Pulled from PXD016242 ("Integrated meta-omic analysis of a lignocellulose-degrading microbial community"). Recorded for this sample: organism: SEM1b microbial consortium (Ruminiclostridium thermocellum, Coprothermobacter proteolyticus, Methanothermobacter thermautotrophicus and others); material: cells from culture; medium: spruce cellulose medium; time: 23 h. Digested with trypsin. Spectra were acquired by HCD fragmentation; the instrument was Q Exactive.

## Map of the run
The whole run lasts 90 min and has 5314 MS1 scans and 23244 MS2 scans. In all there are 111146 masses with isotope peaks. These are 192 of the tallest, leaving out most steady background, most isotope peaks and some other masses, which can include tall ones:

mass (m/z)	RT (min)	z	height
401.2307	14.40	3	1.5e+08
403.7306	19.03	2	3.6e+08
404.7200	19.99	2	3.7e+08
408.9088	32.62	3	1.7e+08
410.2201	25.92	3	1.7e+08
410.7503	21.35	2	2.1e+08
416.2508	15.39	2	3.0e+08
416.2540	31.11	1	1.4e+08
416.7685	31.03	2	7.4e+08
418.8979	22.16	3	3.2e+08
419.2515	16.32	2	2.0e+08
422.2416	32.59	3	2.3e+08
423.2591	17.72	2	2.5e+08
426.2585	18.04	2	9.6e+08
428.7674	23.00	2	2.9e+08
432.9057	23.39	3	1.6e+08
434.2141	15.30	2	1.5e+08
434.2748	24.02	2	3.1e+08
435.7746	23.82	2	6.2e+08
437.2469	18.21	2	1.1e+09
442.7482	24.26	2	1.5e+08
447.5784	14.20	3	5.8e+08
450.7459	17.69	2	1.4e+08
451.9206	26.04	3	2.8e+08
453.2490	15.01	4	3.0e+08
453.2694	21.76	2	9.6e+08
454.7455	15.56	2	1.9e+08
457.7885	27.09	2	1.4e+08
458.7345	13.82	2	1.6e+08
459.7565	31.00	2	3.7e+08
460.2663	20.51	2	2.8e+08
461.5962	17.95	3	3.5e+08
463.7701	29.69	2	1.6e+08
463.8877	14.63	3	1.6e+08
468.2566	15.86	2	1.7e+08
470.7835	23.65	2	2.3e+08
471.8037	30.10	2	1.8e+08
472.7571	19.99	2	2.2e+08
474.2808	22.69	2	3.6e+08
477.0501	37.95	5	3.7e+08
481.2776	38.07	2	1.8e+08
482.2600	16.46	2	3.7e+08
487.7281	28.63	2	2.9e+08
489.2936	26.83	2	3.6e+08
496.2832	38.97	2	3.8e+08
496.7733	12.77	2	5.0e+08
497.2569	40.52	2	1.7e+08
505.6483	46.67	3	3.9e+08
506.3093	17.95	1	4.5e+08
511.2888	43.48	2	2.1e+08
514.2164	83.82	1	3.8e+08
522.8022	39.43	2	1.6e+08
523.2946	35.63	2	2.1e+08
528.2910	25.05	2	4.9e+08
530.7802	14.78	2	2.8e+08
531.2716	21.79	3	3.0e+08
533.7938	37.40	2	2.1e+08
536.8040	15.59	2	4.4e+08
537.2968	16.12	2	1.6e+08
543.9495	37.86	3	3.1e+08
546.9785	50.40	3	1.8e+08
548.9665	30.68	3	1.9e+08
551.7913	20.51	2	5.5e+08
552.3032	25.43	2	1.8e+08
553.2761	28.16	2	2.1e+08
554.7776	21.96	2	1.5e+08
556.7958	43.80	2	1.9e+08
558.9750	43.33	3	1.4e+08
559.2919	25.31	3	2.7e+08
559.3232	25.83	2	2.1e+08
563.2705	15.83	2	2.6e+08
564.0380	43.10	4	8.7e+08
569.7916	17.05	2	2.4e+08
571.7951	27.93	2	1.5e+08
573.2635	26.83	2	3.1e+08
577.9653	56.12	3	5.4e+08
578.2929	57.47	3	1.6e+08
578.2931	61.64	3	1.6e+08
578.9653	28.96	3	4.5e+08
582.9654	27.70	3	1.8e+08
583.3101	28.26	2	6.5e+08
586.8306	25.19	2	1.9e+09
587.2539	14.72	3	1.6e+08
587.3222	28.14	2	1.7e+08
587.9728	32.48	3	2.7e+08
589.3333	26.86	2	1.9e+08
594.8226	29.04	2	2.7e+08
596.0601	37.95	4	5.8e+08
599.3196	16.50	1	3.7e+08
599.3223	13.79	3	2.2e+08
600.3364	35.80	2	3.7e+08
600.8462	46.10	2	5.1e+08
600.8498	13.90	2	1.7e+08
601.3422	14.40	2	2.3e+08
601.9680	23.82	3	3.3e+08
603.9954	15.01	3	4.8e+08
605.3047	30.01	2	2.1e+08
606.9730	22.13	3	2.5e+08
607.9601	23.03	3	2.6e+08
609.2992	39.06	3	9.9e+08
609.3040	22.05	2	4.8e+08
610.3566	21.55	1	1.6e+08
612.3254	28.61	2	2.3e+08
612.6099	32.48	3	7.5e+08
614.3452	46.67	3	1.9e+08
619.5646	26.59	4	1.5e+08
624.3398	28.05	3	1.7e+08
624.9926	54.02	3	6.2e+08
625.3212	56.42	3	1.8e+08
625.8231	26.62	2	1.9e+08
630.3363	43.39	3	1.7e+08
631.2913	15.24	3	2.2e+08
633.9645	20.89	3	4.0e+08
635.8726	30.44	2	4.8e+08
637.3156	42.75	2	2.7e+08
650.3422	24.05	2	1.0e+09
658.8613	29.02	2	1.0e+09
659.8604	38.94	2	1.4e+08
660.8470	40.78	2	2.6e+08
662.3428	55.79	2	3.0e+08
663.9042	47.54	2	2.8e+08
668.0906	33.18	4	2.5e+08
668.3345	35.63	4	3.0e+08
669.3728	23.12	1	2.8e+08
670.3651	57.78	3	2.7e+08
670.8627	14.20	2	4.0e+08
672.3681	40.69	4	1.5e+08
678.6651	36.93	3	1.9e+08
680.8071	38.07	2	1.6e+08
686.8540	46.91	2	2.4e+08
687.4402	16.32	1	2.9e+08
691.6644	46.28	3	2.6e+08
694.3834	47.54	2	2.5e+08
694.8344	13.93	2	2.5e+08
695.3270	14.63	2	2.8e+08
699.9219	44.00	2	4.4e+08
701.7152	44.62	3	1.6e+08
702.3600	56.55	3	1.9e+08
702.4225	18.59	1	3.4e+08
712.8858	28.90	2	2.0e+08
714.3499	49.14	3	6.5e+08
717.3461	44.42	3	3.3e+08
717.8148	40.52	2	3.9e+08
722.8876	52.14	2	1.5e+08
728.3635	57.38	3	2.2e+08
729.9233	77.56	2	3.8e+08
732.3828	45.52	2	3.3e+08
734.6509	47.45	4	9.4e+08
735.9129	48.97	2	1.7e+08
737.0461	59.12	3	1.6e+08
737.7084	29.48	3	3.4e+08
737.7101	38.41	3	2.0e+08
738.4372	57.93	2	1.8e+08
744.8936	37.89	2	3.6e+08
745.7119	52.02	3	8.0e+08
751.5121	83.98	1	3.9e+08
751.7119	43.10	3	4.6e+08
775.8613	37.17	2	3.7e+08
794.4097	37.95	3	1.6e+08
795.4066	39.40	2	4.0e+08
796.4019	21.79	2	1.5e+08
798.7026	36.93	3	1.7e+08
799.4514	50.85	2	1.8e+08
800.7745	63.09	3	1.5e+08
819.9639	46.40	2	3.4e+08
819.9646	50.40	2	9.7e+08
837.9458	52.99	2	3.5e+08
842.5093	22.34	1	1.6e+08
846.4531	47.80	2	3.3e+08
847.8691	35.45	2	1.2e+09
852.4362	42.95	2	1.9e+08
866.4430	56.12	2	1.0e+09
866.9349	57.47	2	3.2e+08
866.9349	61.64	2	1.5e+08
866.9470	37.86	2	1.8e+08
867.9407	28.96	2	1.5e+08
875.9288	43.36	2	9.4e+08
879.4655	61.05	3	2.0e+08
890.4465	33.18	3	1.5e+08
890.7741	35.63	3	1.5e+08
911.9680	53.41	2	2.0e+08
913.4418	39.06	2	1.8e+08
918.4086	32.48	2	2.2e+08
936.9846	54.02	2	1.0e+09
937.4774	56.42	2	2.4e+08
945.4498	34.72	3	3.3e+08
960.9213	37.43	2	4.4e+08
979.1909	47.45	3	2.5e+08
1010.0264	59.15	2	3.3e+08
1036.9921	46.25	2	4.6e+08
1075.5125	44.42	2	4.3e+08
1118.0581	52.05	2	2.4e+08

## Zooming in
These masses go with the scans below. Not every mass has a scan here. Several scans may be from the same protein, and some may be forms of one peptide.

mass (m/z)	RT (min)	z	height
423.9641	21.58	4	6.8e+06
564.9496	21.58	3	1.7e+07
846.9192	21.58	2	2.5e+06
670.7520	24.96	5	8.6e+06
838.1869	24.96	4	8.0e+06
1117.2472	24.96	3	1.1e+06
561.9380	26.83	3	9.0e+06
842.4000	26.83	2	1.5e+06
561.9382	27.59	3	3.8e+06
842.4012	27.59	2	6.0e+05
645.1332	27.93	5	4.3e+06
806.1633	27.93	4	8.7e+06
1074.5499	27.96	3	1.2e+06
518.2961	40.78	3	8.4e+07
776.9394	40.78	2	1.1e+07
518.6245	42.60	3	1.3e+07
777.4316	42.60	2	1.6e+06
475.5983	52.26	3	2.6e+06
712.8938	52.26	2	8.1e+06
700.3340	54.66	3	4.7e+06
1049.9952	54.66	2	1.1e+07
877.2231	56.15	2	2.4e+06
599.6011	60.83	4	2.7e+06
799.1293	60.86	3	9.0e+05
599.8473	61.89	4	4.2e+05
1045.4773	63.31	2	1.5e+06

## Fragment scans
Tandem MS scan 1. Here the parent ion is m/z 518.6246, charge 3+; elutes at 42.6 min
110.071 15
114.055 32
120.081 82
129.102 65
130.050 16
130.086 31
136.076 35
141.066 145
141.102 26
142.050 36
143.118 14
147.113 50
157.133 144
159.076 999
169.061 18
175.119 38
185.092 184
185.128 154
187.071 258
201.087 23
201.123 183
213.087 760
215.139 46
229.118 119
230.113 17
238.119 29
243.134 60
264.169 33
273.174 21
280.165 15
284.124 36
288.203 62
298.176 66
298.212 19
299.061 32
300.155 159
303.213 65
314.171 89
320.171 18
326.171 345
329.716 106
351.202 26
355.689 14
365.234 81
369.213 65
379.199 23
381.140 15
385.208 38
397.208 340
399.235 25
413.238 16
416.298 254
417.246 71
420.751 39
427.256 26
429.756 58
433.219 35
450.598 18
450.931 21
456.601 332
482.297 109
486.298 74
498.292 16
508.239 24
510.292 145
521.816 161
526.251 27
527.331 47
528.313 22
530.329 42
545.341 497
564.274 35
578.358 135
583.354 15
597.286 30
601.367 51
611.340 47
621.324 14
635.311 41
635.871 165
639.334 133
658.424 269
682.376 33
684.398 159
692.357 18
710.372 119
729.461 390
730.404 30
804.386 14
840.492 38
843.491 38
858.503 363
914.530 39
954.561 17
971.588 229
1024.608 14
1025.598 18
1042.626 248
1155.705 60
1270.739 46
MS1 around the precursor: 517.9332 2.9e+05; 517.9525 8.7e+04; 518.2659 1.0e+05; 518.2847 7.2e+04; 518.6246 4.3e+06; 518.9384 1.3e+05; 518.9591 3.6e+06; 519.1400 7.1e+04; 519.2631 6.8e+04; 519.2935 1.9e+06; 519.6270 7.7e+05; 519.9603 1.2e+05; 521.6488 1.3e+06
What it could be:
1. DAPDIALQ[Deamidated]AIELRK - very high, 99%
Interpreted peaks:
147.113 → y1
303.213 → y2
416.298 → y3
545.341 → y4
273.174 → y4++
658.424 → y5
329.716 → y5++
729.461 → y6
365.234 → y6++
858.503 → y7
429.756 → y7++
971.588 → y8
486.298 → y8++
1042.626 → y9
521.816 → y9++
1155.705 → y10
578.358 → y10++
1270.739 → y11
635.871 → y11++
684.398 → y12++
456.601 → y12+++
187.071 → b2
284.124 → b3
129.102 → y1-H2O
130.086 → y1-NH3
527.331 → y4-H2O
528.313 → y4-NH3
264.169 → y4-H2O++
840.492 → y7-H2O
420.751 → y7-H2O++
954.561 → y8-NH3
1024.608 → y9-H2O
1025.598 → y9-NH3
169.061 → b2-H2O
381.140 → b4-H2O
159.076 → a2
157.133 → int(IA-CO)
185.092 → int(PD-CO)
185.128 → int(IA)
201.087 → int(Q[Deamidated]A)
201.123 → int(DI-CO)
213.087 → int(PD)
215.139 → int(LQ[Deamidated]-CO)
229.118 → int(DI)
243.134 → int(LQ[Deamidated])
298.212 → int(IAL)
300.155 → int(DIA)
314.171 → int(ALQ[Deamidated])
326.171 → int(PDI)
385.208 → int(ALQ[Deamidated]A)
397.208 → int(APDI)
399.235 → int(ELR)
413.238 → int(DIAL)
427.256 → int(IALQ[Deamidated])
510.292 → int(PDIAL)
639.334 → int(PDIALQ[Deamidated])

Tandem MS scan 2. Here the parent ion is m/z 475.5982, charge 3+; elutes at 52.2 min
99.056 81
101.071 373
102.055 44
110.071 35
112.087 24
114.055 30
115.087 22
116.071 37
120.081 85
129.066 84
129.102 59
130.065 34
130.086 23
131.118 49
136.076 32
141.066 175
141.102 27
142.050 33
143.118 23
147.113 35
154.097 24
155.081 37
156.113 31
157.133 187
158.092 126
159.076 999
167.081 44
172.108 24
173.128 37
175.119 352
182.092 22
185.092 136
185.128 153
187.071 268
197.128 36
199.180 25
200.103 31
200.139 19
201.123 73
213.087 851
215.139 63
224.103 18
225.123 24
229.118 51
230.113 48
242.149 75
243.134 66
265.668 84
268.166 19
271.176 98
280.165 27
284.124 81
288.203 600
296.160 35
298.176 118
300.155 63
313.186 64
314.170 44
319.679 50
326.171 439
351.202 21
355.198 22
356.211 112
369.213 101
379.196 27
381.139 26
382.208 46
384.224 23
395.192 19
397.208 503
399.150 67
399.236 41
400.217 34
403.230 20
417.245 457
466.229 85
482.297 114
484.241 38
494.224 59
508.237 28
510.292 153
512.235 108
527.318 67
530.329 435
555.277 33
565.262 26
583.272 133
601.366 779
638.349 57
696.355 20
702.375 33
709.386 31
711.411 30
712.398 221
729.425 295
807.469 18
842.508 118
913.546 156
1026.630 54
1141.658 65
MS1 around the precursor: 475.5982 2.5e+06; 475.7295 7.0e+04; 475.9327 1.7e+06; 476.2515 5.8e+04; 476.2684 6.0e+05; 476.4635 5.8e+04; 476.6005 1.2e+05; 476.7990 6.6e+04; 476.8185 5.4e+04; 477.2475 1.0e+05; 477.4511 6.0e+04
Against scan 1, this peptide measures about 129.08 Da lighter. The peaks in common include that scan's b2 and b3. Shifted by that mass: that scan's y7 to 729.425 (y6 here), y8 to 842.508 (y7 here), y9 to 913.546 (y8 here), y10 to 1026.630 (y9 here), y11 to 1141.658 (y10 here).
What it could be:
1. DAPDIALQAIELR - very high, 99%
Interpreted peaks:
175.119 → y1
288.203 → y2
417.245 → y3
530.329 → y4
265.668 → y4++
601.366 → y5
729.425 → y6
842.508 → y7
913.546 → y8
1026.630 → y9
1141.658 → y10
187.071 → b2
284.124 → b3
399.150 → b4
512.235 → b5
583.272 → b6
696.355 → b7
158.092 → y1-NH3
271.176 → y2-NH3
399.236 → y3-H2O
400.217 → y3-NH3
711.411 → y6-H2O
712.398 → y6-NH3
356.211 → y6-H2O++
381.139 → b4-H2O
494.224 → b5-H2O
565.262 → b6-H2O
159.076 → a2
484.241 → a5
555.277 → a6
157.133 → int(IA-CO)
172.108 → int(QA-CO)
185.092 → int(PD-CO)
185.128 → int(IA)
200.103 → int(QA)
201.123 → int(DI-CO)
213.087 → int(PD)
215.139 → int(IE-CO)
225.123 → int(IE-H2O)
229.118 → int(DI)
242.149 → int(LQ)
243.134 → int(IE)
296.160 → int(AIE-H2O)
300.155 → int(DIA)
313.186 → int(ALQ)
314.170 → int(AIE)
326.171 → int(PDI)
384.224 → int(ALQA)
397.208 → int(APDI)
510.292 → int(PDIAL)
638.349 → int(PDIALQ)
101.071 → imm. Q
102.055 → imm. E
112.087 → imm. R-NH3

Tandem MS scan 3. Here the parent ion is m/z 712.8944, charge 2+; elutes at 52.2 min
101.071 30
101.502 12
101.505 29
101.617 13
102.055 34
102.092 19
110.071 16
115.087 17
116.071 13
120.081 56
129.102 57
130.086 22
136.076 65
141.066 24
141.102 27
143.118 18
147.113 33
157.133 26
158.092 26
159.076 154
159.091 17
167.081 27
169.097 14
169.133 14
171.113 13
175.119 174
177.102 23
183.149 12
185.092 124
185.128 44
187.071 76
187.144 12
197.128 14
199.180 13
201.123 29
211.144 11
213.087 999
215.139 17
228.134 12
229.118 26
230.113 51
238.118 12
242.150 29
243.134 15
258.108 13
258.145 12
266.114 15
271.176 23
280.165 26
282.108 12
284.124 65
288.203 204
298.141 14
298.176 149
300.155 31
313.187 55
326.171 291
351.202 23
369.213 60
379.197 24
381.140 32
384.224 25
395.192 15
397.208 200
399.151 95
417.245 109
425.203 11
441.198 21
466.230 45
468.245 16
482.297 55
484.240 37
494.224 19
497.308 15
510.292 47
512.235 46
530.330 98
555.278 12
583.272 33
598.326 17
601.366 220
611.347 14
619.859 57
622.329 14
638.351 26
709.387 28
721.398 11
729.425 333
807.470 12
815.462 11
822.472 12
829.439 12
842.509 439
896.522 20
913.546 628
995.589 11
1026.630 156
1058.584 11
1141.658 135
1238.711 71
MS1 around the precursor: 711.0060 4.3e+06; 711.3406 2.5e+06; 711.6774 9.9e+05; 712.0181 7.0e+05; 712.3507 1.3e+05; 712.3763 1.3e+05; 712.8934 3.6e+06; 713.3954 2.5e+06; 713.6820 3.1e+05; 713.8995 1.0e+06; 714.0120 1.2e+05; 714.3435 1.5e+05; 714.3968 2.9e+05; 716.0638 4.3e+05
The same neutral mass as scan 2, in a different charge state and at about the same time. Shared peaks include that scan's y3, y4, y5, y6, y7, y8, y9 and y10.
What it could be:
1. DAPDIALQAIELR - very high, 99%
Interpreted peaks:
175.119 → y1
288.203 → y2
417.245 → y3
530.330 → y4
601.366 → y5
729.425 → y6
842.509 → y7
913.546 → y8
1026.630 → y9
1141.658 → y10
1238.711 → y11
619.859 → y11++
187.071 → b2
284.124 → b3
399.151 → b4
512.235 → b5
583.272 → b6
158.092 → y1-NH3
271.176 → y2-NH3
896.522 → y8-NH3
611.347 → y11-NH3++
266.114 → b3-H2O
381.140 → b4-H2O
494.224 → b5-H2O
159.076 → a2
484.240 → a5
555.278 → a6
141.102 → int(AP-CO)
157.133 → int(IA-CO)
169.097 → int(AP)
185.092 → int(PD-CO)
185.128 → int(IA)
201.123 → int(DI-CO)
213.087 → int(PD)
215.139 → int(IE-CO)
229.118 → int(DI)
242.150 → int(LQ)
243.134 → int(IE)
300.155 → int(DIA)
313.187 → int(ALQ)
326.171 → int(PDI)
384.224 → int(ALQA)
397.208 → int(APDI)
510.292 → int(PDIAL)
638.351 → int(PDIALQ)
101.071 → imm. Q
102.055 → imm. E

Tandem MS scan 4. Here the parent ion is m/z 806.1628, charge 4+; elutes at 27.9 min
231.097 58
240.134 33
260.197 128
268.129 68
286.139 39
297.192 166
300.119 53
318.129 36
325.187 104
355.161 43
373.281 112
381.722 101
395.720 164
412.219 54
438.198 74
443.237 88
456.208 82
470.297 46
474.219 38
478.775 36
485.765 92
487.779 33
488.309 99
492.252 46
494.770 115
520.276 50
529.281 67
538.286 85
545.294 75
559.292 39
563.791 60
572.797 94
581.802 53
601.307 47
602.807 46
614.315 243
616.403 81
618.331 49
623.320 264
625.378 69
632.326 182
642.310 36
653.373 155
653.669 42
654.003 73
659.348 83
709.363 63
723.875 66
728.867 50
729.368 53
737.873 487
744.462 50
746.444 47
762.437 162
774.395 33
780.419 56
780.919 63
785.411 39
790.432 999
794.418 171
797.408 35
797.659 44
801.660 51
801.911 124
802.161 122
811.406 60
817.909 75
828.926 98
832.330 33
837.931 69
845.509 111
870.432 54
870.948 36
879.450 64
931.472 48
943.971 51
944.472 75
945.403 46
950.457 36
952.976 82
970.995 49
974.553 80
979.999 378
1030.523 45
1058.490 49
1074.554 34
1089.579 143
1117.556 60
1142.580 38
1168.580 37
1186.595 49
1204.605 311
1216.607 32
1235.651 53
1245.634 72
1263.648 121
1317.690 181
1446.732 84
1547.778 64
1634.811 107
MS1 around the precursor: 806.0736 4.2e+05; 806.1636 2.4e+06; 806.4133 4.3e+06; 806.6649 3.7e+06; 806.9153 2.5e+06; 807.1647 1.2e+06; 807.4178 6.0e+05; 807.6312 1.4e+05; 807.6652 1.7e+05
What it could be:
1. ATGGRPIHPTSSTPGGISTELDDETQKDLLK - very high, 99%
Interpreted peaks:
260.197 → y2
373.281 → y3
488.309 → y4
616.403 → y5
744.462 → y6
845.509 → y7
974.553 → y8
487.779 → y8++
1089.579 → y9
545.294 → y9++
1204.605 → y10
602.807 → y10++
1317.690 → y11
659.348 → y11++
1446.732 → y12
723.875 → y12++
1547.778 → y13
774.395 → y13++
1634.811 → y14
817.909 → y14++
931.472 → y17++
979.999 → y18++
653.669 → y18+++
1030.523 → y19++
1117.556 → y21++
1216.607 → y23++
811.406 → y23+++
443.237 → b5
653.373 → b7
790.432 → b8
395.720 → b8++
494.770 → b10++
538.286 → b11++
581.802 → b12++
1263.648 → b13
632.326 → b13++
709.363 → b15++
737.873 → b16++
492.252 → b16+++
794.418 → b17++
837.931 → b18++
952.976 → b20++
950.457 → b28+++
470.297 → y4-H2O
478.775 → y8-H2O++
1186.595 → y10-H2O
970.995 → y18-H2O++
485.765 → b10-H2O++
529.281 → b11-H2O++
572.797 → b12-H2O++
1245.634 → b13-H2O
623.320 → b13-H2O++
728.867 → b16-H2O++
785.411 → b17-H2O++
828.926 → b18-H2O++
879.450 → b19-H2O++
943.971 → b20-H2O++
944.472 → b20-NH3++
625.378 → a7
762.437 → a8
1235.651 → a13
801.660 → parent-H2O++++
801.911 → parent-NH3++++
1074.554 → parent+++
231.097 → int(TE)
268.129 → int(PTS-H2O)
286.139 → int(PTS)
300.119 → int(STE-H2O)
318.129 → int(STE)
325.187 → int(PGGI)
412.219 → int(PGGIS)
474.219 → int(PTSST)
654.003 → y18+++ isotope
729.368 → b16-H2O++ isotope
802.161 → parent-NH3++++ isotope

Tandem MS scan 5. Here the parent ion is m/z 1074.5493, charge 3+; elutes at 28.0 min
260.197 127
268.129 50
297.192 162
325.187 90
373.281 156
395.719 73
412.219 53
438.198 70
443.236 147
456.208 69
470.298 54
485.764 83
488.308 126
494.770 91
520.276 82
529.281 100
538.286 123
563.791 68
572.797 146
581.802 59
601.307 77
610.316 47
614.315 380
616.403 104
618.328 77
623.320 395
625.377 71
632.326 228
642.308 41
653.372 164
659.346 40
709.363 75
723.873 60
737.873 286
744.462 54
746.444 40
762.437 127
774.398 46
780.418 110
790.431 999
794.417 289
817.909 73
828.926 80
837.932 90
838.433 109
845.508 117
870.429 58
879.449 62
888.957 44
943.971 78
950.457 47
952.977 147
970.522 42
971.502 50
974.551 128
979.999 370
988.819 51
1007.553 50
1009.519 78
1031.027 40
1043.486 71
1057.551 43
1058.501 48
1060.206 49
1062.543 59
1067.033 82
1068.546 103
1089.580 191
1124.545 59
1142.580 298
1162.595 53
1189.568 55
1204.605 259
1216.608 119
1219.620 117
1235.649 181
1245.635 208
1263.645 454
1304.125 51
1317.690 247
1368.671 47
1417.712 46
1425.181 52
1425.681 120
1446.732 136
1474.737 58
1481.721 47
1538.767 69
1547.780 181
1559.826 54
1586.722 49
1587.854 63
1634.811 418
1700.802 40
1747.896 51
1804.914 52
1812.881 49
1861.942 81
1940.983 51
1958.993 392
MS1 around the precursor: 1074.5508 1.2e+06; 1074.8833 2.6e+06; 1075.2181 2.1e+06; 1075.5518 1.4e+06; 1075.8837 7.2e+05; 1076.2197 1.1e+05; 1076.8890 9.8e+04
Same neutral mass as scan 4, in a different charge state and at about the same time. Shared peaks include scan 4's y12, y12++, y13, y13++, y14, y14++, y18++ and y23++.
What it could be:
1. ATGGRPIHPTSSTPGGISTELDDETQKDLLK - very high, 99%
Interpreted peaks:
260.197 → y2
373.281 → y3
488.308 → y4
616.403 → y5
744.462 → y6
845.508 → y7
974.551 → y8
1089.580 → y9
1204.605 → y10
1317.690 → y11
659.346 → y11++
1446.732 → y12
723.873 → y12++
1547.780 → y13
774.398 → y13++
1634.811 → y14
817.909 → y14++
1747.896 → y15
1804.914 → y16
1861.942 → y17
1958.993 → y18
979.999 → y18++
1216.608 → y23++
443.236 → b5
653.372 → b7
790.431 → b8
395.719 → b8++
494.770 → b10++
538.286 → b11++
1162.595 → b12
581.802 → b12++
1263.645 → b13
632.326 → b13++
1417.712 → b15
709.363 → b15++
1474.737 → b16
737.873 → b16++
794.417 → b17++
837.932 → b18++
952.977 → b20++
1009.519 → b21++
1067.033 → b22++
1124.545 → b23++
1425.181 → b28++
1481.721 → b29++
470.298 → y4-H2O
1940.983 → y18-H2O
970.522 → b10-H2O
971.502 → b10-NH3
485.764 → b10-H2O++
1057.551 → b11-H2O
529.281 → b11-H2O++
572.797 → b12-H2O++
1245.635 → b13-H2O
623.320 → b13-H2O++
828.926 → b18-H2O++
879.449 → b19-H2O++
943.971 → b20-H2O++
625.377 → a7
762.437 → a8
1235.649 → a13
1068.546 → parent-H2O+++
325.187 → int(PGGI)
412.219 → int(PGGIS)
838.433 → b18++ isotope
1425.681 → b28++ isotope

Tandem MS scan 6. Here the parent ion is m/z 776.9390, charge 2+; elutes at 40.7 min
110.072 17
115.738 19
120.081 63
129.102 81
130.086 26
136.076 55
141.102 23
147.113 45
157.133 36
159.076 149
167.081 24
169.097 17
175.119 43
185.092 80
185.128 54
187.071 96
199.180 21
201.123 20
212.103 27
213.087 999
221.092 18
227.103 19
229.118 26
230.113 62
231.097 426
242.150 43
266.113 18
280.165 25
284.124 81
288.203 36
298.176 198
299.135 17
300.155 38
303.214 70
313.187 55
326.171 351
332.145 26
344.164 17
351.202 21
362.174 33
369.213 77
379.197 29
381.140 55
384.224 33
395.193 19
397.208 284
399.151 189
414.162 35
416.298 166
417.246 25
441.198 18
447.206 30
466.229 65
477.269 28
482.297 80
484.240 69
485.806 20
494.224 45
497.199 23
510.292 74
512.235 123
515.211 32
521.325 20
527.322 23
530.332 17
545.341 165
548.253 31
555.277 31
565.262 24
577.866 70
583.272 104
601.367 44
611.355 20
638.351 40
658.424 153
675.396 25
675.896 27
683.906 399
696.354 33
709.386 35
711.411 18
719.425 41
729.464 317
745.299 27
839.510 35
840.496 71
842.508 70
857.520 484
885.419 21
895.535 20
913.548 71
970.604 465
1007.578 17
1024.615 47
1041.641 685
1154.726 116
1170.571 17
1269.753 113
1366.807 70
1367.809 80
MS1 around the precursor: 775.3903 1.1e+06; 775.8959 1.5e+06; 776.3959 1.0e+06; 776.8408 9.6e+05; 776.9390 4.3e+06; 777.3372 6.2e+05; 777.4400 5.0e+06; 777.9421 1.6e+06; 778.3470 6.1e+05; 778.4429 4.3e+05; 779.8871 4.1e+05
Relative to scan 1, the neutral mass is about 0.99 Da lighter. Shared peaks include that scan's b2, b3, y1, y2, y3, y4, y5 and y6. Moved by the same mass, divided by the ion's charge: that scan's y7 to 857.520, y8 to 970.604, y8++ to 485.806, y9 to 1041.641, y9++ to 521.325.
What it could be:
1. DAPDIALQAIELRK - very high, 99%
Interpreted peaks:
147.113 → y1
303.214 → y2
416.298 → y3
545.341 → y4
658.424 → y5
729.464 → y6
857.520 → y7
970.604 → y8
485.806 → y8++
1041.641 → y9
521.325 → y9++
1154.726 → y10
577.866 → y10++
1269.753 → y11
1366.807 → y12
683.906 → y12++
719.425 → y13++
187.071 → b2
284.124 → b3
399.151 → b4
512.235 → b5
583.272 → b6
696.354 → b7
129.102 → y1-H2O
130.086 → y1-NH3
839.510 → y7-H2O
840.496 → y7-NH3
1024.615 → y9-NH3
675.396 → y12-NH3++
266.113 → b3-H2O
381.140 → b4-H2O
494.224 → b5-H2O
565.262 → b6-H2O
159.076 → a2
484.240 → a5
555.277 → a6
141.102 → int(AP-CO)
157.133 → int(IA-CO)
169.097 → int(AP)
185.092 → int(PD-CO)
185.128 → int(IA)
201.123 → int(DI-CO)
213.087 → int(PD)
229.118 → int(DI)
242.150 → int(LQ)
300.155 → int(DIA)
313.187 → int(ALQ)
326.171 → int(PDI)
384.224 → int(ALQA)
397.208 → int(APDI)
510.292 → int(PDIAL)
638.351 → int(PDIALQ)
675.896 → y12-NH3++ isotope
1367.809 → y12 isotope

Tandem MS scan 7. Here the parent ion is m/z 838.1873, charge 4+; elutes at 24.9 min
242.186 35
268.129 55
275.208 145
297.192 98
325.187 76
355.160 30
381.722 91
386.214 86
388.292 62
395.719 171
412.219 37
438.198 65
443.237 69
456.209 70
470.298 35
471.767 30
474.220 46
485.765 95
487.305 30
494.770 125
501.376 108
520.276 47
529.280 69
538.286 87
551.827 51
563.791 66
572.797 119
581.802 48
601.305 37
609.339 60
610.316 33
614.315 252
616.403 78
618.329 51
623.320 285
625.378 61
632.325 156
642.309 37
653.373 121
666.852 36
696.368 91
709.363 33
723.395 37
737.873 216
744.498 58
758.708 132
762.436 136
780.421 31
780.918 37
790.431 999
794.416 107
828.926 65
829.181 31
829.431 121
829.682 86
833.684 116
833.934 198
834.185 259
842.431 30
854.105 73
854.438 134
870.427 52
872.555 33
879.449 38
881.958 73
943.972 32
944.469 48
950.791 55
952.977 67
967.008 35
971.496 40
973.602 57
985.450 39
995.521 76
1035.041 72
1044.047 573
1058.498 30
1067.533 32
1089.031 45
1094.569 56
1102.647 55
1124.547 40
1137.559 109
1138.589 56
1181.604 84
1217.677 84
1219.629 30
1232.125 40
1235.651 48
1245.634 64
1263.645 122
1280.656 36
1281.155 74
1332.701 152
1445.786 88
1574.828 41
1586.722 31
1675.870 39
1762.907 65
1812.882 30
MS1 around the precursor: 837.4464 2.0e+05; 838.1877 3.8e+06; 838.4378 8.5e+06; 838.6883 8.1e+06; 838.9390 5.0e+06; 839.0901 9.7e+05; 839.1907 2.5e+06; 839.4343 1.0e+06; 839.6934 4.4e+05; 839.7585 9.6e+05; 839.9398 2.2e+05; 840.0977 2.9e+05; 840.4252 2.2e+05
Compared with scan 5, the neutral mass is about 128.09 Da heavier. Shared peaks include scan 5's b12++, b13, b13++, b15++, b16++, b17++, b20++ and b23++. Moved by the same mass: that scan's y2 to 388.292 (y3 here), y3 to 501.376 (y4 here), y4 to 616.403 (y5 here), y5 to 744.498 (y6 here), y6 to 872.555 (y7 here).
What it could be:
1. ATGGRPIHPTSSTPGGISTELDDETQKDLLKK - very high, 99%
Interpreted peaks:
275.208 → y2
388.292 → y3
501.376 → y4
616.403 → y5
744.498 → y6
872.555 → y7
973.602 → y8
487.305 → y8++
1102.647 → y9
551.827 → y9++
1217.677 → y10
609.339 → y10++
1332.701 → y11
666.852 → y11++
1445.786 → y12
723.395 → y12++
1574.828 → y13
1675.870 → y14
1762.907 → y15
881.958 → y15++
967.008 → y17++
995.521 → y18++
1044.047 → y19++
696.368 → y19+++
1094.569 → y20++
1181.604 → y22++
1232.125 → y23++
1280.656 → y24++
854.105 → y24+++
443.237 → b5
653.373 → b7
790.431 → b8
395.719 → b8++
494.770 → b10++
538.286 → b11++
581.802 → b12++
1263.645 → b13
632.325 → b13++
709.363 → b15++
737.873 → b16++
794.416 → b17++
952.977 → b20++
1124.547 → b23++
1035.041 → y19-H2O++
485.765 → b10-H2O++
529.280 → b11-H2O++
572.797 → b12-H2O++
1245.634 → b13-H2O
623.320 → b13-H2O++
828.926 → b18-H2O++
879.449 → b19-H2O++
943.972 → b20-H2O++
944.469 → b20-NH3++
625.378 → a7
762.436 → a8
1235.651 → a13
833.684 → parent-H2O++++
833.934 → parent-NH3++++
242.186 → int(LK)
325.187 → int(PGGI)
412.219 → int(PGGIS)
470.298 → int(KDLL)
474.220 → int(PTSST)
829.431 → b18-H2O++ isotope
834.185 → parent-NH3++++ isotope
854.438 → y24+++ isotope
1281.155 → y24++ isotope

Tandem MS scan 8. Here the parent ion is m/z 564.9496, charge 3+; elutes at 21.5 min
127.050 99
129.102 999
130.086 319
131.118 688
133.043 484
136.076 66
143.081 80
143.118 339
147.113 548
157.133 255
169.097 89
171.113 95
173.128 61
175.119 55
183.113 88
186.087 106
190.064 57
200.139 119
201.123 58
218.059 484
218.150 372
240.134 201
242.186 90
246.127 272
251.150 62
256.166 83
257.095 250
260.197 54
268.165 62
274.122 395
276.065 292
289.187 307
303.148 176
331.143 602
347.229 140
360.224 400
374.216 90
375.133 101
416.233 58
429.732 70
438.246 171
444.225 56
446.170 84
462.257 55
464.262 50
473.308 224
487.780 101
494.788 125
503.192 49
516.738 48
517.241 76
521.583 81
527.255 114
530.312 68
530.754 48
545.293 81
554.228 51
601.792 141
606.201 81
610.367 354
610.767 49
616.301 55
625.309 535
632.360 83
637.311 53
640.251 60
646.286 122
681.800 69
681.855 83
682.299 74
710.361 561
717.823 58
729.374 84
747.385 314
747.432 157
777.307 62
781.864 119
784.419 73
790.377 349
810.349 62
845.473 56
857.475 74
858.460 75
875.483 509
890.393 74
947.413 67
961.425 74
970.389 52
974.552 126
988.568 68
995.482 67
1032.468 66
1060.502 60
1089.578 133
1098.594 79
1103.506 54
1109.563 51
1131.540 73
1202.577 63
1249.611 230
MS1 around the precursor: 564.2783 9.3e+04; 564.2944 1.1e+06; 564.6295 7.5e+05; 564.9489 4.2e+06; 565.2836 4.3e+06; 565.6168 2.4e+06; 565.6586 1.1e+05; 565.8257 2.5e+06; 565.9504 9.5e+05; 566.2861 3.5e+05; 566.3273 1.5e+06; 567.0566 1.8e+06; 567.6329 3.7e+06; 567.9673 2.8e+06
What it could be:
1. IC[Carbamidomethyl]GIC[Carbamidomethyl]DVQHHLAAAK - very high, 99%
Interpreted peaks:
147.113 → y1
218.150 → y2
289.187 → y3
360.224 → y4
473.308 → y5
610.367 → y6
747.432 → y7
374.216 → y7++
875.483 → y8
438.246 → y8++
974.552 → y9
487.780 → y9++
1089.578 → y10
545.293 → y10++
1249.611 → y11
625.309 → y11++
681.855 → y12++
710.361 → y13++
790.377 → y14++
527.255 → y14+++
274.122 → b2
331.143 → b3
444.225 → b4
610.767 → b10++
129.102 → y1-H2O
130.086 → y1-NH3
200.139 → y2-H2O
201.123 → y2-NH3
858.460 → y8-NH3
429.732 → y8-NH3++
616.301 → y11-H2O++
781.864 → y14-NH3++
246.127 → a2
303.148 → a3
416.233 → a4
143.081 → int(AA)
143.118 → int(GI-CO)
171.113 → int(GI)
190.064 → int(C[Carbamidomethyl]G-CO)
218.059 → int(C[Carbamidomethyl]G)
251.150 → int(HL)
256.166 → int(LAA)
276.065 → int(C[Carbamidomethyl]D)
375.133 → int(C[Carbamidomethyl]DV)
446.170 → int(GIC[Carbamidomethyl]D)
503.192 → int(C[Carbamidomethyl]DVQ)
133.043 → imm. C(cam)

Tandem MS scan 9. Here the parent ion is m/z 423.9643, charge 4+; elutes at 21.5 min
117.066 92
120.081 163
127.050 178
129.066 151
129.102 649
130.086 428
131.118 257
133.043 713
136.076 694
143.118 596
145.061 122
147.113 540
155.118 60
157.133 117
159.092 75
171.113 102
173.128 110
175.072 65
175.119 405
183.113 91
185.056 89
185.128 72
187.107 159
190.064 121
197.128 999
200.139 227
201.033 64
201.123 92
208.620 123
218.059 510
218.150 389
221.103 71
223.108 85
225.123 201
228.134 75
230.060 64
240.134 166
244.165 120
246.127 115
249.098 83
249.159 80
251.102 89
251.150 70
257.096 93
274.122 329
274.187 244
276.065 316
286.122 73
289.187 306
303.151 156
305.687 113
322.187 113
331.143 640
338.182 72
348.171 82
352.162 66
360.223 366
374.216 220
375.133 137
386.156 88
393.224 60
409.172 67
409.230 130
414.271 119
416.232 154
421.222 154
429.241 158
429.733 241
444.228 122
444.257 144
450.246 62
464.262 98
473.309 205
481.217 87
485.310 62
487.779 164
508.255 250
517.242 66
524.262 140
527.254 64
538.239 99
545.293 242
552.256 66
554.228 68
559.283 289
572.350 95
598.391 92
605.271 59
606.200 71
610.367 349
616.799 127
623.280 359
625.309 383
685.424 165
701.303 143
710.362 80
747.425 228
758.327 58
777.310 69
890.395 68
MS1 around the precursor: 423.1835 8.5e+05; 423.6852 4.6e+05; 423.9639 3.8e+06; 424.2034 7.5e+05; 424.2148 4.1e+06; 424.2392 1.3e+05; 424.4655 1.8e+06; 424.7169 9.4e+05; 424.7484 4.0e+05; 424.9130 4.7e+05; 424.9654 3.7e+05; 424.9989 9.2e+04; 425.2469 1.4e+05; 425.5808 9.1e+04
The same neutral mass as scan 8, in a different charge state and at about the same time. Shared peaks include that scan's y6, y7, y7++, y9++, y10++, y11++, y13++ and y14+++.
What it could be:
1. IC[Carbamidomethyl]GIC[Carbamidomethyl]DVQHHLAAAK - very high, 99%
Interpreted peaks:
147.113 → y1
218.150 → y2
289.187 → y3
360.223 → y4
473.309 → y5
610.367 → y6
305.687 → y6++
747.425 → y7
374.216 → y7++
487.779 → y9++
545.293 → y10++
625.309 → y11++
710.362 → y13++
527.254 → y14+++
274.122 → b2
331.143 → b3
444.228 → b4
129.102 → y1-H2O
130.086 → y1-NH3
200.139 → y2-H2O
201.123 → y2-NH3
429.733 → y8-NH3++
616.799 → y11-NH3++
246.127 → a2
303.151 → a3
416.232 → a4
322.187 → int(HLA)
375.133 → int(C[Carbamidomethyl]DV)
393.224 → int(HLAA)
133.043 → imm. C(cam)

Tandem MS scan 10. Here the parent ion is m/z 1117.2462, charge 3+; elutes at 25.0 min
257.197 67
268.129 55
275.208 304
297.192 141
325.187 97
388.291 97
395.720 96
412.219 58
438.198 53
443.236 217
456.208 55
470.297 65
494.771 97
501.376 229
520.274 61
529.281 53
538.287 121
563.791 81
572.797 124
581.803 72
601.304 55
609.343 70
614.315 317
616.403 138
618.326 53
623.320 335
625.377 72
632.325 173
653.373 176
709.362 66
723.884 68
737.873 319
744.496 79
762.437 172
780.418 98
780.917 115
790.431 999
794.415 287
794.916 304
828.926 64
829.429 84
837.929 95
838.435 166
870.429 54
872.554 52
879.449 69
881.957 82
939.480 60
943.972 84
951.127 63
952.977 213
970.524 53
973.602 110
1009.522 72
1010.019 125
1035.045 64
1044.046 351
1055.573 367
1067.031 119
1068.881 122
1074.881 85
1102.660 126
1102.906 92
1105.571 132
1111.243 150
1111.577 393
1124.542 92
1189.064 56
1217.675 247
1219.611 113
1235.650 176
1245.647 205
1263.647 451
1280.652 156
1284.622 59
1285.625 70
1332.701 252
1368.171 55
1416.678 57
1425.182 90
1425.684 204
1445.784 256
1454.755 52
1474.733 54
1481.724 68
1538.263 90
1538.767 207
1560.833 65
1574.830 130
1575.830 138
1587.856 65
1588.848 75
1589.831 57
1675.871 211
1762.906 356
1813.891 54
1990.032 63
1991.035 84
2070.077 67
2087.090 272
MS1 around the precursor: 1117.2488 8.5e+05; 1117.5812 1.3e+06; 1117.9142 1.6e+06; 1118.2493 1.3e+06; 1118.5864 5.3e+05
Same neutral mass as scan 7, in a different charge state and at about the same time. Recurring here: scan 7's y11, y12, y13, y14, y15, y15++, y19++ and y24++.
What it could be:
1. ATGGRPIHPTSSTPGGISTELDDETQKDLLKK - very high, 99%
Interpreted peaks:
275.208 → y2
388.291 → y3
501.376 → y4
616.403 → y5
744.496 → y6
872.554 → y7
973.602 → y8
1217.675 → y10
609.343 → y10++
1332.701 → y11
1445.784 → y12
1574.830 → y13
1675.871 → y14
838.435 → y14++
1762.906 → y15
881.957 → y15++
1990.032 → y18
2087.090 → y19
1044.046 → y19++
1280.652 → y24++
443.236 → b5
653.373 → b7
790.431 → b8
395.720 → b8++
494.771 → b10++
538.287 → b11++
581.803 → b12++
1263.647 → b13
632.325 → b13++
709.362 → b15++
1474.733 → b16
737.873 → b16++
794.415 → b17++
837.929 → b18++
952.977 → b20++
1009.522 → b21++
1067.031 → b22++
1124.542 → b23++
1189.064 → b24++
1425.182 → b28++
1481.724 → b29++
1538.263 → b30++
257.197 → y2-H2O
2070.077 → y19-NH3
1035.045 → y19-H2O++
970.524 → b10-H2O
529.281 → b11-H2O++
572.797 → b12-H2O++
623.320 → b13-H2O++
828.926 → b18-H2O++
879.449 → b19-H2O++
943.972 → b20-H2O++
1416.678 → b28-NH3++
625.377 → a7
762.437 → a8
1235.650 → a13
1111.243 → parent-H2O+++
1111.577 → parent-NH3+++
325.187 → int(PGGI)
412.219 → int(PGGIS)
470.297 → int(KDLL)
794.916 → b17++ isotope
829.429 → b18-H2O++ isotope
1010.019 → b21++ isotope
1425.684 → b28++ isotope
1538.767 → b30++ isotope
1575.830 → y13 isotope
1991.035 → y18 isotope

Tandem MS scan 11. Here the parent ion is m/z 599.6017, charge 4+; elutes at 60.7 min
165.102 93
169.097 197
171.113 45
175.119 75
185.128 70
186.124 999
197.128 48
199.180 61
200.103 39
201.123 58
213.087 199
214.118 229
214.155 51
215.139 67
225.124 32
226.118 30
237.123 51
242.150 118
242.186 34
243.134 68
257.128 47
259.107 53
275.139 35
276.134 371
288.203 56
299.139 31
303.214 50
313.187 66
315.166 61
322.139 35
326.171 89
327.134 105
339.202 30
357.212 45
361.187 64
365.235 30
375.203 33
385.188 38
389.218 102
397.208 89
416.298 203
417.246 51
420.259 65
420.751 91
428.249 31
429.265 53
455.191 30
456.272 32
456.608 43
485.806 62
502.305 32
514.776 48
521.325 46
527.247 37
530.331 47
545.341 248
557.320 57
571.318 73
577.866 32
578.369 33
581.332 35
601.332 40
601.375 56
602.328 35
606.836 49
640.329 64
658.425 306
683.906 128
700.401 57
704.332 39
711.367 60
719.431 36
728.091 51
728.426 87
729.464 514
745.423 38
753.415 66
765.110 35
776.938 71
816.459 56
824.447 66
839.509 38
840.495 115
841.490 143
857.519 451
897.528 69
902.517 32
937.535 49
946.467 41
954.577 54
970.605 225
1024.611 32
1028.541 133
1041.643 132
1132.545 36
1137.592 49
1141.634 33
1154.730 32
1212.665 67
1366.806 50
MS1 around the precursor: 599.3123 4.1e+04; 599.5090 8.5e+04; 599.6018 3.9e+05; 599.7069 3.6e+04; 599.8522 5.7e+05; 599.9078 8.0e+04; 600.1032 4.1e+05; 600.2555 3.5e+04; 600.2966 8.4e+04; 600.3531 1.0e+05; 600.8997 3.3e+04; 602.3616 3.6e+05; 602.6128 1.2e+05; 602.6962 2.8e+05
Compared with scan 6, this peptide measures about 842.51 Da heavier. Recurring here: scan 6's y8++, y9, y9++, y10, y10++, y12, y12++ and y13++.
What it could be:
1. NVFQIIKDAPDIALQAIELRK - very high, 99%
Interpreted peaks:
303.214 → y2
416.298 → y3
545.341 → y4
658.425 → y5
729.464 → y6
365.235 → y6++
857.519 → y7
429.265 → y7++
970.605 → y8
485.806 → y8++
1041.643 → y9
521.325 → y9++
1154.730 → y10
577.866 → y10++
1366.806 → y12
683.906 → y12++
456.272 → y12+++
719.431 → y13++
776.938 → y14++
897.528 → y16++
728.091 → y19+++
214.118 → b2
361.187 → b3
602.328 → b5
839.509 → y7-H2O
840.495 → y7-NH3
420.259 → y7-H2O++
420.751 → y7-NH3++
1024.611 → y9-NH3
186.124 → a2
169.097 → int(AP)
185.128 → int(IA)
200.103 → int(QA)
213.087 → int(PD)
214.155 → int(QI-CO)
215.139 → int(IE-CO)
225.124 → int(IE-H2O)
242.150 → int(QI)
242.186 → int(IK)
243.134 → int(IE)
276.134 → int(FQ)
313.187 → int(ALQ)
315.166 → int(KDA)
326.171 → int(PDI)
357.212 → int(IKD)
375.203 → int(VFQ)
389.218 → int(FQI)
397.208 → int(APDI)
428.249 → int(IKDA)
502.305 → int(FQII)
456.608 → y12+++ isotope
578.369 → y10++ isotope
728.426 → y19+++ isotope

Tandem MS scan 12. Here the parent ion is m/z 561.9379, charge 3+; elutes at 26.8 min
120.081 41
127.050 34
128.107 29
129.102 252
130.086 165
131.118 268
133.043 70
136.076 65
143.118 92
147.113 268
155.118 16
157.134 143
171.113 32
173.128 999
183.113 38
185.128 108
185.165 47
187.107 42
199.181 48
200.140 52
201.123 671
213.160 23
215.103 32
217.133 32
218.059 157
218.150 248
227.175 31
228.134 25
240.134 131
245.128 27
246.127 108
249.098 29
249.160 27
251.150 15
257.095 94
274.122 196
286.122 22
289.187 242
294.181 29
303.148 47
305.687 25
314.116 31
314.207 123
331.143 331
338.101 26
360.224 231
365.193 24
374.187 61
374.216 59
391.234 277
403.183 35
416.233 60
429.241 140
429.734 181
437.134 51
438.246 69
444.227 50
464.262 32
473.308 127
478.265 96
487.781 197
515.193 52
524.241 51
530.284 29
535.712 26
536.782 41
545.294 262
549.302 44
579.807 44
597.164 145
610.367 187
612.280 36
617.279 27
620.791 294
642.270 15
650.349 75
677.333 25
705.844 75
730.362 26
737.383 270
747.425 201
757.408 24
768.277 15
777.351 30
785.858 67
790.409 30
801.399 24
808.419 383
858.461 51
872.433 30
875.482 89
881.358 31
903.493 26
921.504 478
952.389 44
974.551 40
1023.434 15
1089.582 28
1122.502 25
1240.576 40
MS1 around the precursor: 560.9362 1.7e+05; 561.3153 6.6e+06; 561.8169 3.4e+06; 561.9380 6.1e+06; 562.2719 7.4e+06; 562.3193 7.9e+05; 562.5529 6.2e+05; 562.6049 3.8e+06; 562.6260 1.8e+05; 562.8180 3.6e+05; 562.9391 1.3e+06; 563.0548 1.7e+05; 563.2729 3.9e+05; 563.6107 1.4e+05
Compared with scan 8, the neutral mass is about 9.04 Da lighter. The peaks in common include that scan's y7, y7++, y8, y8++, y9, y9++, y10 and y10++. Moved by the same mass, divided by the ion's charge: scan 8's y11 to 1240.576, y11++ to 620.791, y12++ to 677.333, y13++ to 705.844, y14++ to 785.858.
What it could be:
1. IC[Carbamidomethyl]GIC[Trioxidation]DVQHHLAAAK - high, 90%
Interpreted peaks:
147.113 → y1
218.150 → y2
289.187 → y3
360.224 → y4
473.308 → y5
610.367 → y6
305.687 → y6++
747.425 → y7
374.216 → y7++
875.482 → y8
438.246 → y8++
974.551 → y9
487.781 → y9++
1089.582 → y10
545.294 → y10++
1240.576 → y11
620.791 → y11++
677.333 → y12++
705.844 → y13++
785.858 → y14++
524.241 → y14+++
274.122 → b2
331.143 → b3
444.227 → b4
129.102 → y1-H2O
130.086 → y1-NH3
200.140 → y2-H2O
201.123 → y2-NH3
858.461 → y8-NH3
429.734 → y8-NH3++
536.782 → y10-NH3++
612.280 → y11-NH3++
777.351 → y14-NH3++
246.127 → a2
303.148 → a3
416.233 → a4
143.118 → int(GI-CO)
157.134 → int(LA-CO)
171.113 → int(GI)
185.128 → int(LA)
187.107 → int(DV-CO)
215.103 → int(DV)
218.059 → int(C[Carbamidomethyl]G)
228.134 → int(VQ)
251.150 → int(HL)
365.193 → int(VQH)
403.183 → int(QHH)
437.134 → int(GIC[Trioxidation]D)
133.043 → imm. C(cam)

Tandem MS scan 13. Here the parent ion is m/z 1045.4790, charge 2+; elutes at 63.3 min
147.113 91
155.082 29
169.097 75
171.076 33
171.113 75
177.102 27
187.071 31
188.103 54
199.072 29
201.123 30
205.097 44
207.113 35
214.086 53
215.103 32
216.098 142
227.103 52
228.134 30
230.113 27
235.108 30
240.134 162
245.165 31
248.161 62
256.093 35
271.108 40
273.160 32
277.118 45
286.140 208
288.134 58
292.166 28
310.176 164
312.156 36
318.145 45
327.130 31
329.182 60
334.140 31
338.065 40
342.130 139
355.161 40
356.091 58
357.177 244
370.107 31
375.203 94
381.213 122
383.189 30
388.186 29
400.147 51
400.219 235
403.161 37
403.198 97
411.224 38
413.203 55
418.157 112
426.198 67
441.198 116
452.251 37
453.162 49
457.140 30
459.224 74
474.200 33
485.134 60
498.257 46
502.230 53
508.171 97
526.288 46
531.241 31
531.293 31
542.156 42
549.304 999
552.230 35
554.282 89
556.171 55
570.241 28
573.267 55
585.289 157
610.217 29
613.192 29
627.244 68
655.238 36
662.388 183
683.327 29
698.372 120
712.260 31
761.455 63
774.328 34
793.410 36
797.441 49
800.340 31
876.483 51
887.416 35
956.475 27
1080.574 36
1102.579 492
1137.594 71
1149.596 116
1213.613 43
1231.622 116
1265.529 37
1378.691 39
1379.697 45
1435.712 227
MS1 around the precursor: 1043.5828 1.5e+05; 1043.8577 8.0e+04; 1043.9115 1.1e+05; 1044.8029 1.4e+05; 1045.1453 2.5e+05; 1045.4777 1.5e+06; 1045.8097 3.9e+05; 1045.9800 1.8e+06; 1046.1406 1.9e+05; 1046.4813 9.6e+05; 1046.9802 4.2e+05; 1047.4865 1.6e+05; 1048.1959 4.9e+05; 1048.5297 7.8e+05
What it could be:
1. AVDAC[Trioxidation]FGFEPEDVLPAAYK - high, 90%
Interpreted peaks:
147.113 → y1
310.176 → y2
381.213 → y3
452.251 → y4
549.304 → y5
662.388 → y6
761.455 → y7
876.483 → y8
1102.579 → y10
1231.622 → y11
1378.691 → y12
1435.712 → y13
171.113 → b2
286.140 → b3
357.177 → b4
508.171 → b5
655.238 → b6
712.260 → b7
292.166 → y2-H2O
1213.613 → y11-H2O
329.182 → a4
627.244 → a6
169.097 → int(PA)
177.102 → int(FG-CO)
187.071 → int(DA)
205.097 → int(FG)
207.113 → int(AY-CO)
215.103 → int(VD)
227.103 → int(EP)
235.108 → int(AY)
240.134 → int(PAA)
277.118 → int(FE)
334.140 → int(GFE)
338.065 → int(DAC[Trioxidation])
342.130 → int(PED)
356.091 → int(C[Trioxidation]FG)
370.107 → int(AC[Trioxidation]F)
403.198 → int(PAAY)
441.198 → int(PEDV)
485.134 → int(DAC[Trioxidation]F)
554.282 → int(PEDVL)
1379.697 → y12 isotope

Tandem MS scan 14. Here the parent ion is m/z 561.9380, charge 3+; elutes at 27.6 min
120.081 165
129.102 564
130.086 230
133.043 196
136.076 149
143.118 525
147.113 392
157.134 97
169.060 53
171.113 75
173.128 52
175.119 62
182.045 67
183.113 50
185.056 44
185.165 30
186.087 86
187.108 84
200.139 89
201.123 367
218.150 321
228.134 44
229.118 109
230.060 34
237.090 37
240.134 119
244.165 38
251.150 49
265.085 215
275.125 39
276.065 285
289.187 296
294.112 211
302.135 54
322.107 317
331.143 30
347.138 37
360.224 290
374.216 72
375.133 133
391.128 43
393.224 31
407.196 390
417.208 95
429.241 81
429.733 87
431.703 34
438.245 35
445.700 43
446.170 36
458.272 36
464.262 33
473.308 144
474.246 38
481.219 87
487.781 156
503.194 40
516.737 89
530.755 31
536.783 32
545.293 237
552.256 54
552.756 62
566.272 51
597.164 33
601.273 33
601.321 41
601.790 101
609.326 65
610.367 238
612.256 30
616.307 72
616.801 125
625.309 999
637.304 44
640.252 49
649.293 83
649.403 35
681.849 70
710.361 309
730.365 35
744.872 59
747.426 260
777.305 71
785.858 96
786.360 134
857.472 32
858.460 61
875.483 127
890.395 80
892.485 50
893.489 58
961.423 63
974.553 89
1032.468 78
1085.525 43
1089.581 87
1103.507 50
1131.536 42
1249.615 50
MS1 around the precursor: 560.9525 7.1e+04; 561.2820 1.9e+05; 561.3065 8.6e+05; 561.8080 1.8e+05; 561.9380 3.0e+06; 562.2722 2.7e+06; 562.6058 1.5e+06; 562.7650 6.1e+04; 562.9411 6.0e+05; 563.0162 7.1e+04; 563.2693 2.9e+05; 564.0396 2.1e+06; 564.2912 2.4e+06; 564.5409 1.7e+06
The same precursor as scan 12. A modification may sit on another residue here, which would move the fragments between the two sites. Shared peaks include that scan's y7++, y8, y8++, y9, y9++, y10, y10++ and y14++.
What it could be:
1. IC[Trioxidation]GIC[Carbamidomethyl]DVQHHLAAAK - high, 90%
Interpreted peaks:
147.113 → y1
218.150 → y2
289.187 → y3
360.224 → y4
473.308 → y5
610.367 → y6
747.426 → y7
374.216 → y7++
875.483 → y8
438.245 → y8++
974.553 → y9
487.781 → y9++
1089.581 → y10
545.293 → y10++
1249.615 → y11
625.309 → y11++
681.849 → y12++
710.361 → y13++
785.858 → y14++
265.085 → b2
322.107 → b3
129.102 → y1-H2O
130.086 → y1-NH3
200.139 → y2-H2O
201.123 → y2-NH3
858.460 → y8-NH3
429.733 → y8-NH3++
536.783 → y10-NH3++
616.307 → y11-H2O++
616.801 → y11-NH3++
237.090 → a2
294.112 → a3
143.118 → int(GI-CO)
171.113 → int(GI)
228.134 → int(VQ)
251.150 → int(HL)
275.125 → int(HH)
276.065 → int(C[Carbamidomethyl]D)
331.143 → int(GIC[Carbamidomethyl])
375.133 → int(C[Carbamidomethyl]DV)
393.224 → int(HLAA)
446.170 → int(GIC[Carbamidomethyl]D)
503.194 → int(C[Carbamidomethyl]DVQ)
133.043 → imm. C(cam)
786.360 → y14++ isotope

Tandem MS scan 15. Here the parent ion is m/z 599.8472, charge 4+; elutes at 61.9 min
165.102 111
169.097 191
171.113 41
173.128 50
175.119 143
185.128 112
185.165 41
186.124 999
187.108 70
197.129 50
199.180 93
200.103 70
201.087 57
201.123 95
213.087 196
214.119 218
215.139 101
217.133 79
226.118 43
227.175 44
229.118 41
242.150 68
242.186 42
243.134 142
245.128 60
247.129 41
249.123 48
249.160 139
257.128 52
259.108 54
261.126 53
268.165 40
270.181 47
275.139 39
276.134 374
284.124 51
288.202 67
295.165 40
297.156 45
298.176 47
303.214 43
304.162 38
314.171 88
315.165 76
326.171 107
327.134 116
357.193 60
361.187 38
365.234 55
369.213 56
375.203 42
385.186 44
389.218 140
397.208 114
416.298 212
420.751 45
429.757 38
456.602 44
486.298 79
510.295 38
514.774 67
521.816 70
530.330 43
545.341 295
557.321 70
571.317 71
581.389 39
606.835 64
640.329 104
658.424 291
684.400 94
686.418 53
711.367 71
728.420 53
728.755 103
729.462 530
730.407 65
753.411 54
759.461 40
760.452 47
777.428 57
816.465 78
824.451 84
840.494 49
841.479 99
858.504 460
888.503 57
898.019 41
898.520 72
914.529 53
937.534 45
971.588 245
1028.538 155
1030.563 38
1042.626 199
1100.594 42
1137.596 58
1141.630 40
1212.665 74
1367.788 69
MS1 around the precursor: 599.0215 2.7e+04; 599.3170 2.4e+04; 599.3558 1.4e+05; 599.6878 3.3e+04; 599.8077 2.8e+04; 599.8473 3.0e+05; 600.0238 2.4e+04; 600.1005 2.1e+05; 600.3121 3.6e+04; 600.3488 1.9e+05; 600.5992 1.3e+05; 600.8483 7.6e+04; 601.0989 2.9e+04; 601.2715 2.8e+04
Against scan 11, this peptide measures about 0.98 Da heavier. Shared peaks include that scan's b2, b3, y2, y3, y4, y5, y6 and y6++. Moved by the same mass, divided by the ion's charge: that scan's y7 to 858.504, y7++ to 429.757, y8 to 971.588, y8++ to 486.298, y9 to 1042.626.
What it could be:
1. NVFQIIKDAPDIALQ[Deamidated]AIELRK - very high, 99%
Interpreted peaks:
303.214 → y2
416.298 → y3
545.341 → y4
658.424 → y5
729.462 → y6
365.234 → y6++
858.504 → y7
429.757 → y7++
971.588 → y8
486.298 → y8++
1042.626 → y9
521.816 → y9++
1367.788 → y12
684.400 → y12++
456.602 → y12+++
777.428 → y14++
841.479 → y15++
898.019 → y16++
728.420 → y19+++
214.119 → b2
361.187 → b3
840.494 → y7-H2O
420.751 → y7-H2O++
186.124 → a2
169.097 → int(AP)
185.128 → int(IA)
199.180 → int(II-CO)
201.087 → int(Q[Deamidated]A)
201.123 → int(DI-CO)
213.087 → int(PD)
215.139 → int(LQ[Deamidated]-CO)
227.175 → int(II)
229.118 → int(DI)
242.150 → int(QI)
242.186 → int(IK)
243.134 → int(LQ[Deamidated])
276.134 → int(FQ)
284.124 → int(DAP)
314.171 → int(ALQ[Deamidated])
315.165 → int(KDA)
326.171 → int(PDI)
375.203 → int(VFQ)
389.218 → int(FQI)
397.208 → int(APDI)
510.295 → int(PDIAL)
728.755 → y19+++ isotope
898.520 → y16++ isotope

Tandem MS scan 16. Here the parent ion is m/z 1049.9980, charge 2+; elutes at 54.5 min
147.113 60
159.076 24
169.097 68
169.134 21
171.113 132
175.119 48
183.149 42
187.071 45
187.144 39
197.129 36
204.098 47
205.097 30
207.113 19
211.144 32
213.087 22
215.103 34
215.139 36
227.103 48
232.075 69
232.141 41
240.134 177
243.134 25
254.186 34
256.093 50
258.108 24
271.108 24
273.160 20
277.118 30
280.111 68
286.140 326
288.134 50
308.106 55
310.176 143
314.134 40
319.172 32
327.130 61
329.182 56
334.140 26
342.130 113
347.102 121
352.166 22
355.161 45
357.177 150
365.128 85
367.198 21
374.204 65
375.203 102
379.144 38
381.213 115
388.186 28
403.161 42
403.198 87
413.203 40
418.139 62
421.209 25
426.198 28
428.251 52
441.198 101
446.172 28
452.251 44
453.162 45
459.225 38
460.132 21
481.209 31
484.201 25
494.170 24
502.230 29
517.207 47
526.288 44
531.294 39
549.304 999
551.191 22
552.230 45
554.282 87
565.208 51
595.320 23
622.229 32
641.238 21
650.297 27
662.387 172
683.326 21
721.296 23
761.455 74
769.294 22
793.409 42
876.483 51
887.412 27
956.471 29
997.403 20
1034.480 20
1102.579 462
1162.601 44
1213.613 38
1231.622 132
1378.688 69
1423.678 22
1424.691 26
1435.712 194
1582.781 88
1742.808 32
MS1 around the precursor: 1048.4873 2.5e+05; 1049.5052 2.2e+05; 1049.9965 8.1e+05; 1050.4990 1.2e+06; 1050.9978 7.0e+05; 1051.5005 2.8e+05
Against scan 13, this peptide measures about 9.04 Da heavier. Shared peaks include that scan's y5, y6, y7, y8, y10, y11, y12 and y13. Shifted by that mass: that scan's b5 to 517.207, b7 to 721.296.
What it could be:
1. AVDAC[Carbamidomethyl]FGFEPEDVLPAAYK - very high, 99%
Interpreted peaks:
147.113 → y1
310.176 → y2
381.213 → y3
452.251 → y4
549.304 → y5
662.387 → y6
761.455 → y7
876.483 → y8
1102.579 → y10
1231.622 → y11
1378.688 → y12
1435.712 → y13
1582.781 → y14
1742.808 → y15
171.113 → b2
286.140 → b3
357.177 → b4
517.207 → b5
721.296 → b7
997.403 → b9
1213.613 → y11-H2O
329.182 → a4
159.076 → int(DA-CO)
169.097 → int(PA)
183.149 → int(LP-CO)
187.071 → int(DA)
205.097 → int(FG)
211.144 → int(LP)
215.103 → int(VD)
227.103 → int(EP)
232.075 → int(AC[Carbamidomethyl])
240.134 → int(PAA)
277.118 → int(FE)
280.111 → int(C[Carbamidomethyl]F-CO)
308.106 → int(C[Carbamidomethyl]F)
334.140 → int(GFE)
342.130 → int(PED)
347.102 → int(DAC[Carbamidomethyl])
352.166 → int(FGF)
365.128 → int(C[Carbamidomethyl]FG)
379.144 → int(AC[Carbamidomethyl]F)
403.198 → int(PAAY)
441.198 → int(PEDV)
446.172 → int(VDAC[Carbamidomethyl])
481.209 → int(FGFE)
494.170 → int(DAC[Carbamidomethyl]F)
554.282 → int(PEDVL)

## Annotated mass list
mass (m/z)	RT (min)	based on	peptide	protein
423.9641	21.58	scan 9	IC[Carbamidomethyl]GIC[Carbamidomethyl]DVQHHLAAAK	mvhA
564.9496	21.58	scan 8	IC[Carbamidomethyl]GIC[Carbamidomethyl]DVQHHLAAAK	mvhA
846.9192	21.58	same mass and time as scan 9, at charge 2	IC[Carbamidomethyl]GIC[Carbamidomethyl]DVQHHLAAAK	mvhA
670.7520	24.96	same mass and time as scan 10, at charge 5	ATGGRPIHPTSSTPGGISTELDDETQKDLLKK	mvhA
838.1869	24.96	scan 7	ATGGRPIHPTSSTPGGISTELDDETQKDLLKK	mvhA
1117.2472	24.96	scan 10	ATGGRPIHPTSSTPGGISTELDDETQKDLLKK	mvhA
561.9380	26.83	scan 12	IC[Carbamidomethyl]GIC[Trioxidation]DVQHHLAAAK	mvhA
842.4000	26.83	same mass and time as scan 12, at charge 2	IC[Carbamidomethyl]GIC[Trioxidation]DVQHHLAAAK	mvhA
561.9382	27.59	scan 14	IC[Trioxidation]GIC[Carbamidomethyl]DVQHHLAAAK	mvhA
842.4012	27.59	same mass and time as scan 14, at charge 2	IC[Trioxidation]GIC[Carbamidomethyl]DVQHHLAAAK	mvhA
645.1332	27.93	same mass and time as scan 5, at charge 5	ATGGRPIHPTSSTPGGISTELDDETQKDLLK	mvhA
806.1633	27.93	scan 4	ATGGRPIHPTSSTPGGISTELDDETQKDLLK	mvhA
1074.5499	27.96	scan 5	ATGGRPIHPTSSTPGGISTELDDETQKDLLK	mvhA
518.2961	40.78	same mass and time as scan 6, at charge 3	DAPDIALQAIELRK	mvhA
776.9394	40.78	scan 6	DAPDIALQAIELRK	mvhA
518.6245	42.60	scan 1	DAPDIALQ[Deamidated]AIELRK	mvhA
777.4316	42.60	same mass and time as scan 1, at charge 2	DAPDIALQ[Deamidated]AIELRK	mvhA
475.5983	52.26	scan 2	DAPDIALQAIELR	mvhA
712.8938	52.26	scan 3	DAPDIALQAIELR	mvhA
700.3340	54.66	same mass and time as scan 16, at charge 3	AVDAC[Carbamidomethyl]FGFEPEDVLPAAYK	mvhA
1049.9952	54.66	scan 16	AVDAC[Carbamidomethyl]FGFEPEDVLPAAYK	mvhA
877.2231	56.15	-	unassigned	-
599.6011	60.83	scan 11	NVFQIIKDAPDIALQAIELRK	mvhA
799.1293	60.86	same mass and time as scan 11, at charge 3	NVFQIIKDAPDIALQAIELRK	mvhA
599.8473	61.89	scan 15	NVFQIIKDAPDIALQ[Deamidated]AIELRK	mvhA
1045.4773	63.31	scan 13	AVDAC[Trioxidation]FGFEPEDVLPAAYK	mvhA

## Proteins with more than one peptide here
- Scans 1, 2, 3, 4, 5, 6, 7, 8, 9, 10, 11, 12, 13, 14, 15 and 16: 7 peptides of F420-non-reducing hydrogenase subunit A (mvhA, Q50783, Methanothermobacter thermautotrophicus). These scans cover residues 60-93, 129-149 and 157-188 of its 472 residues.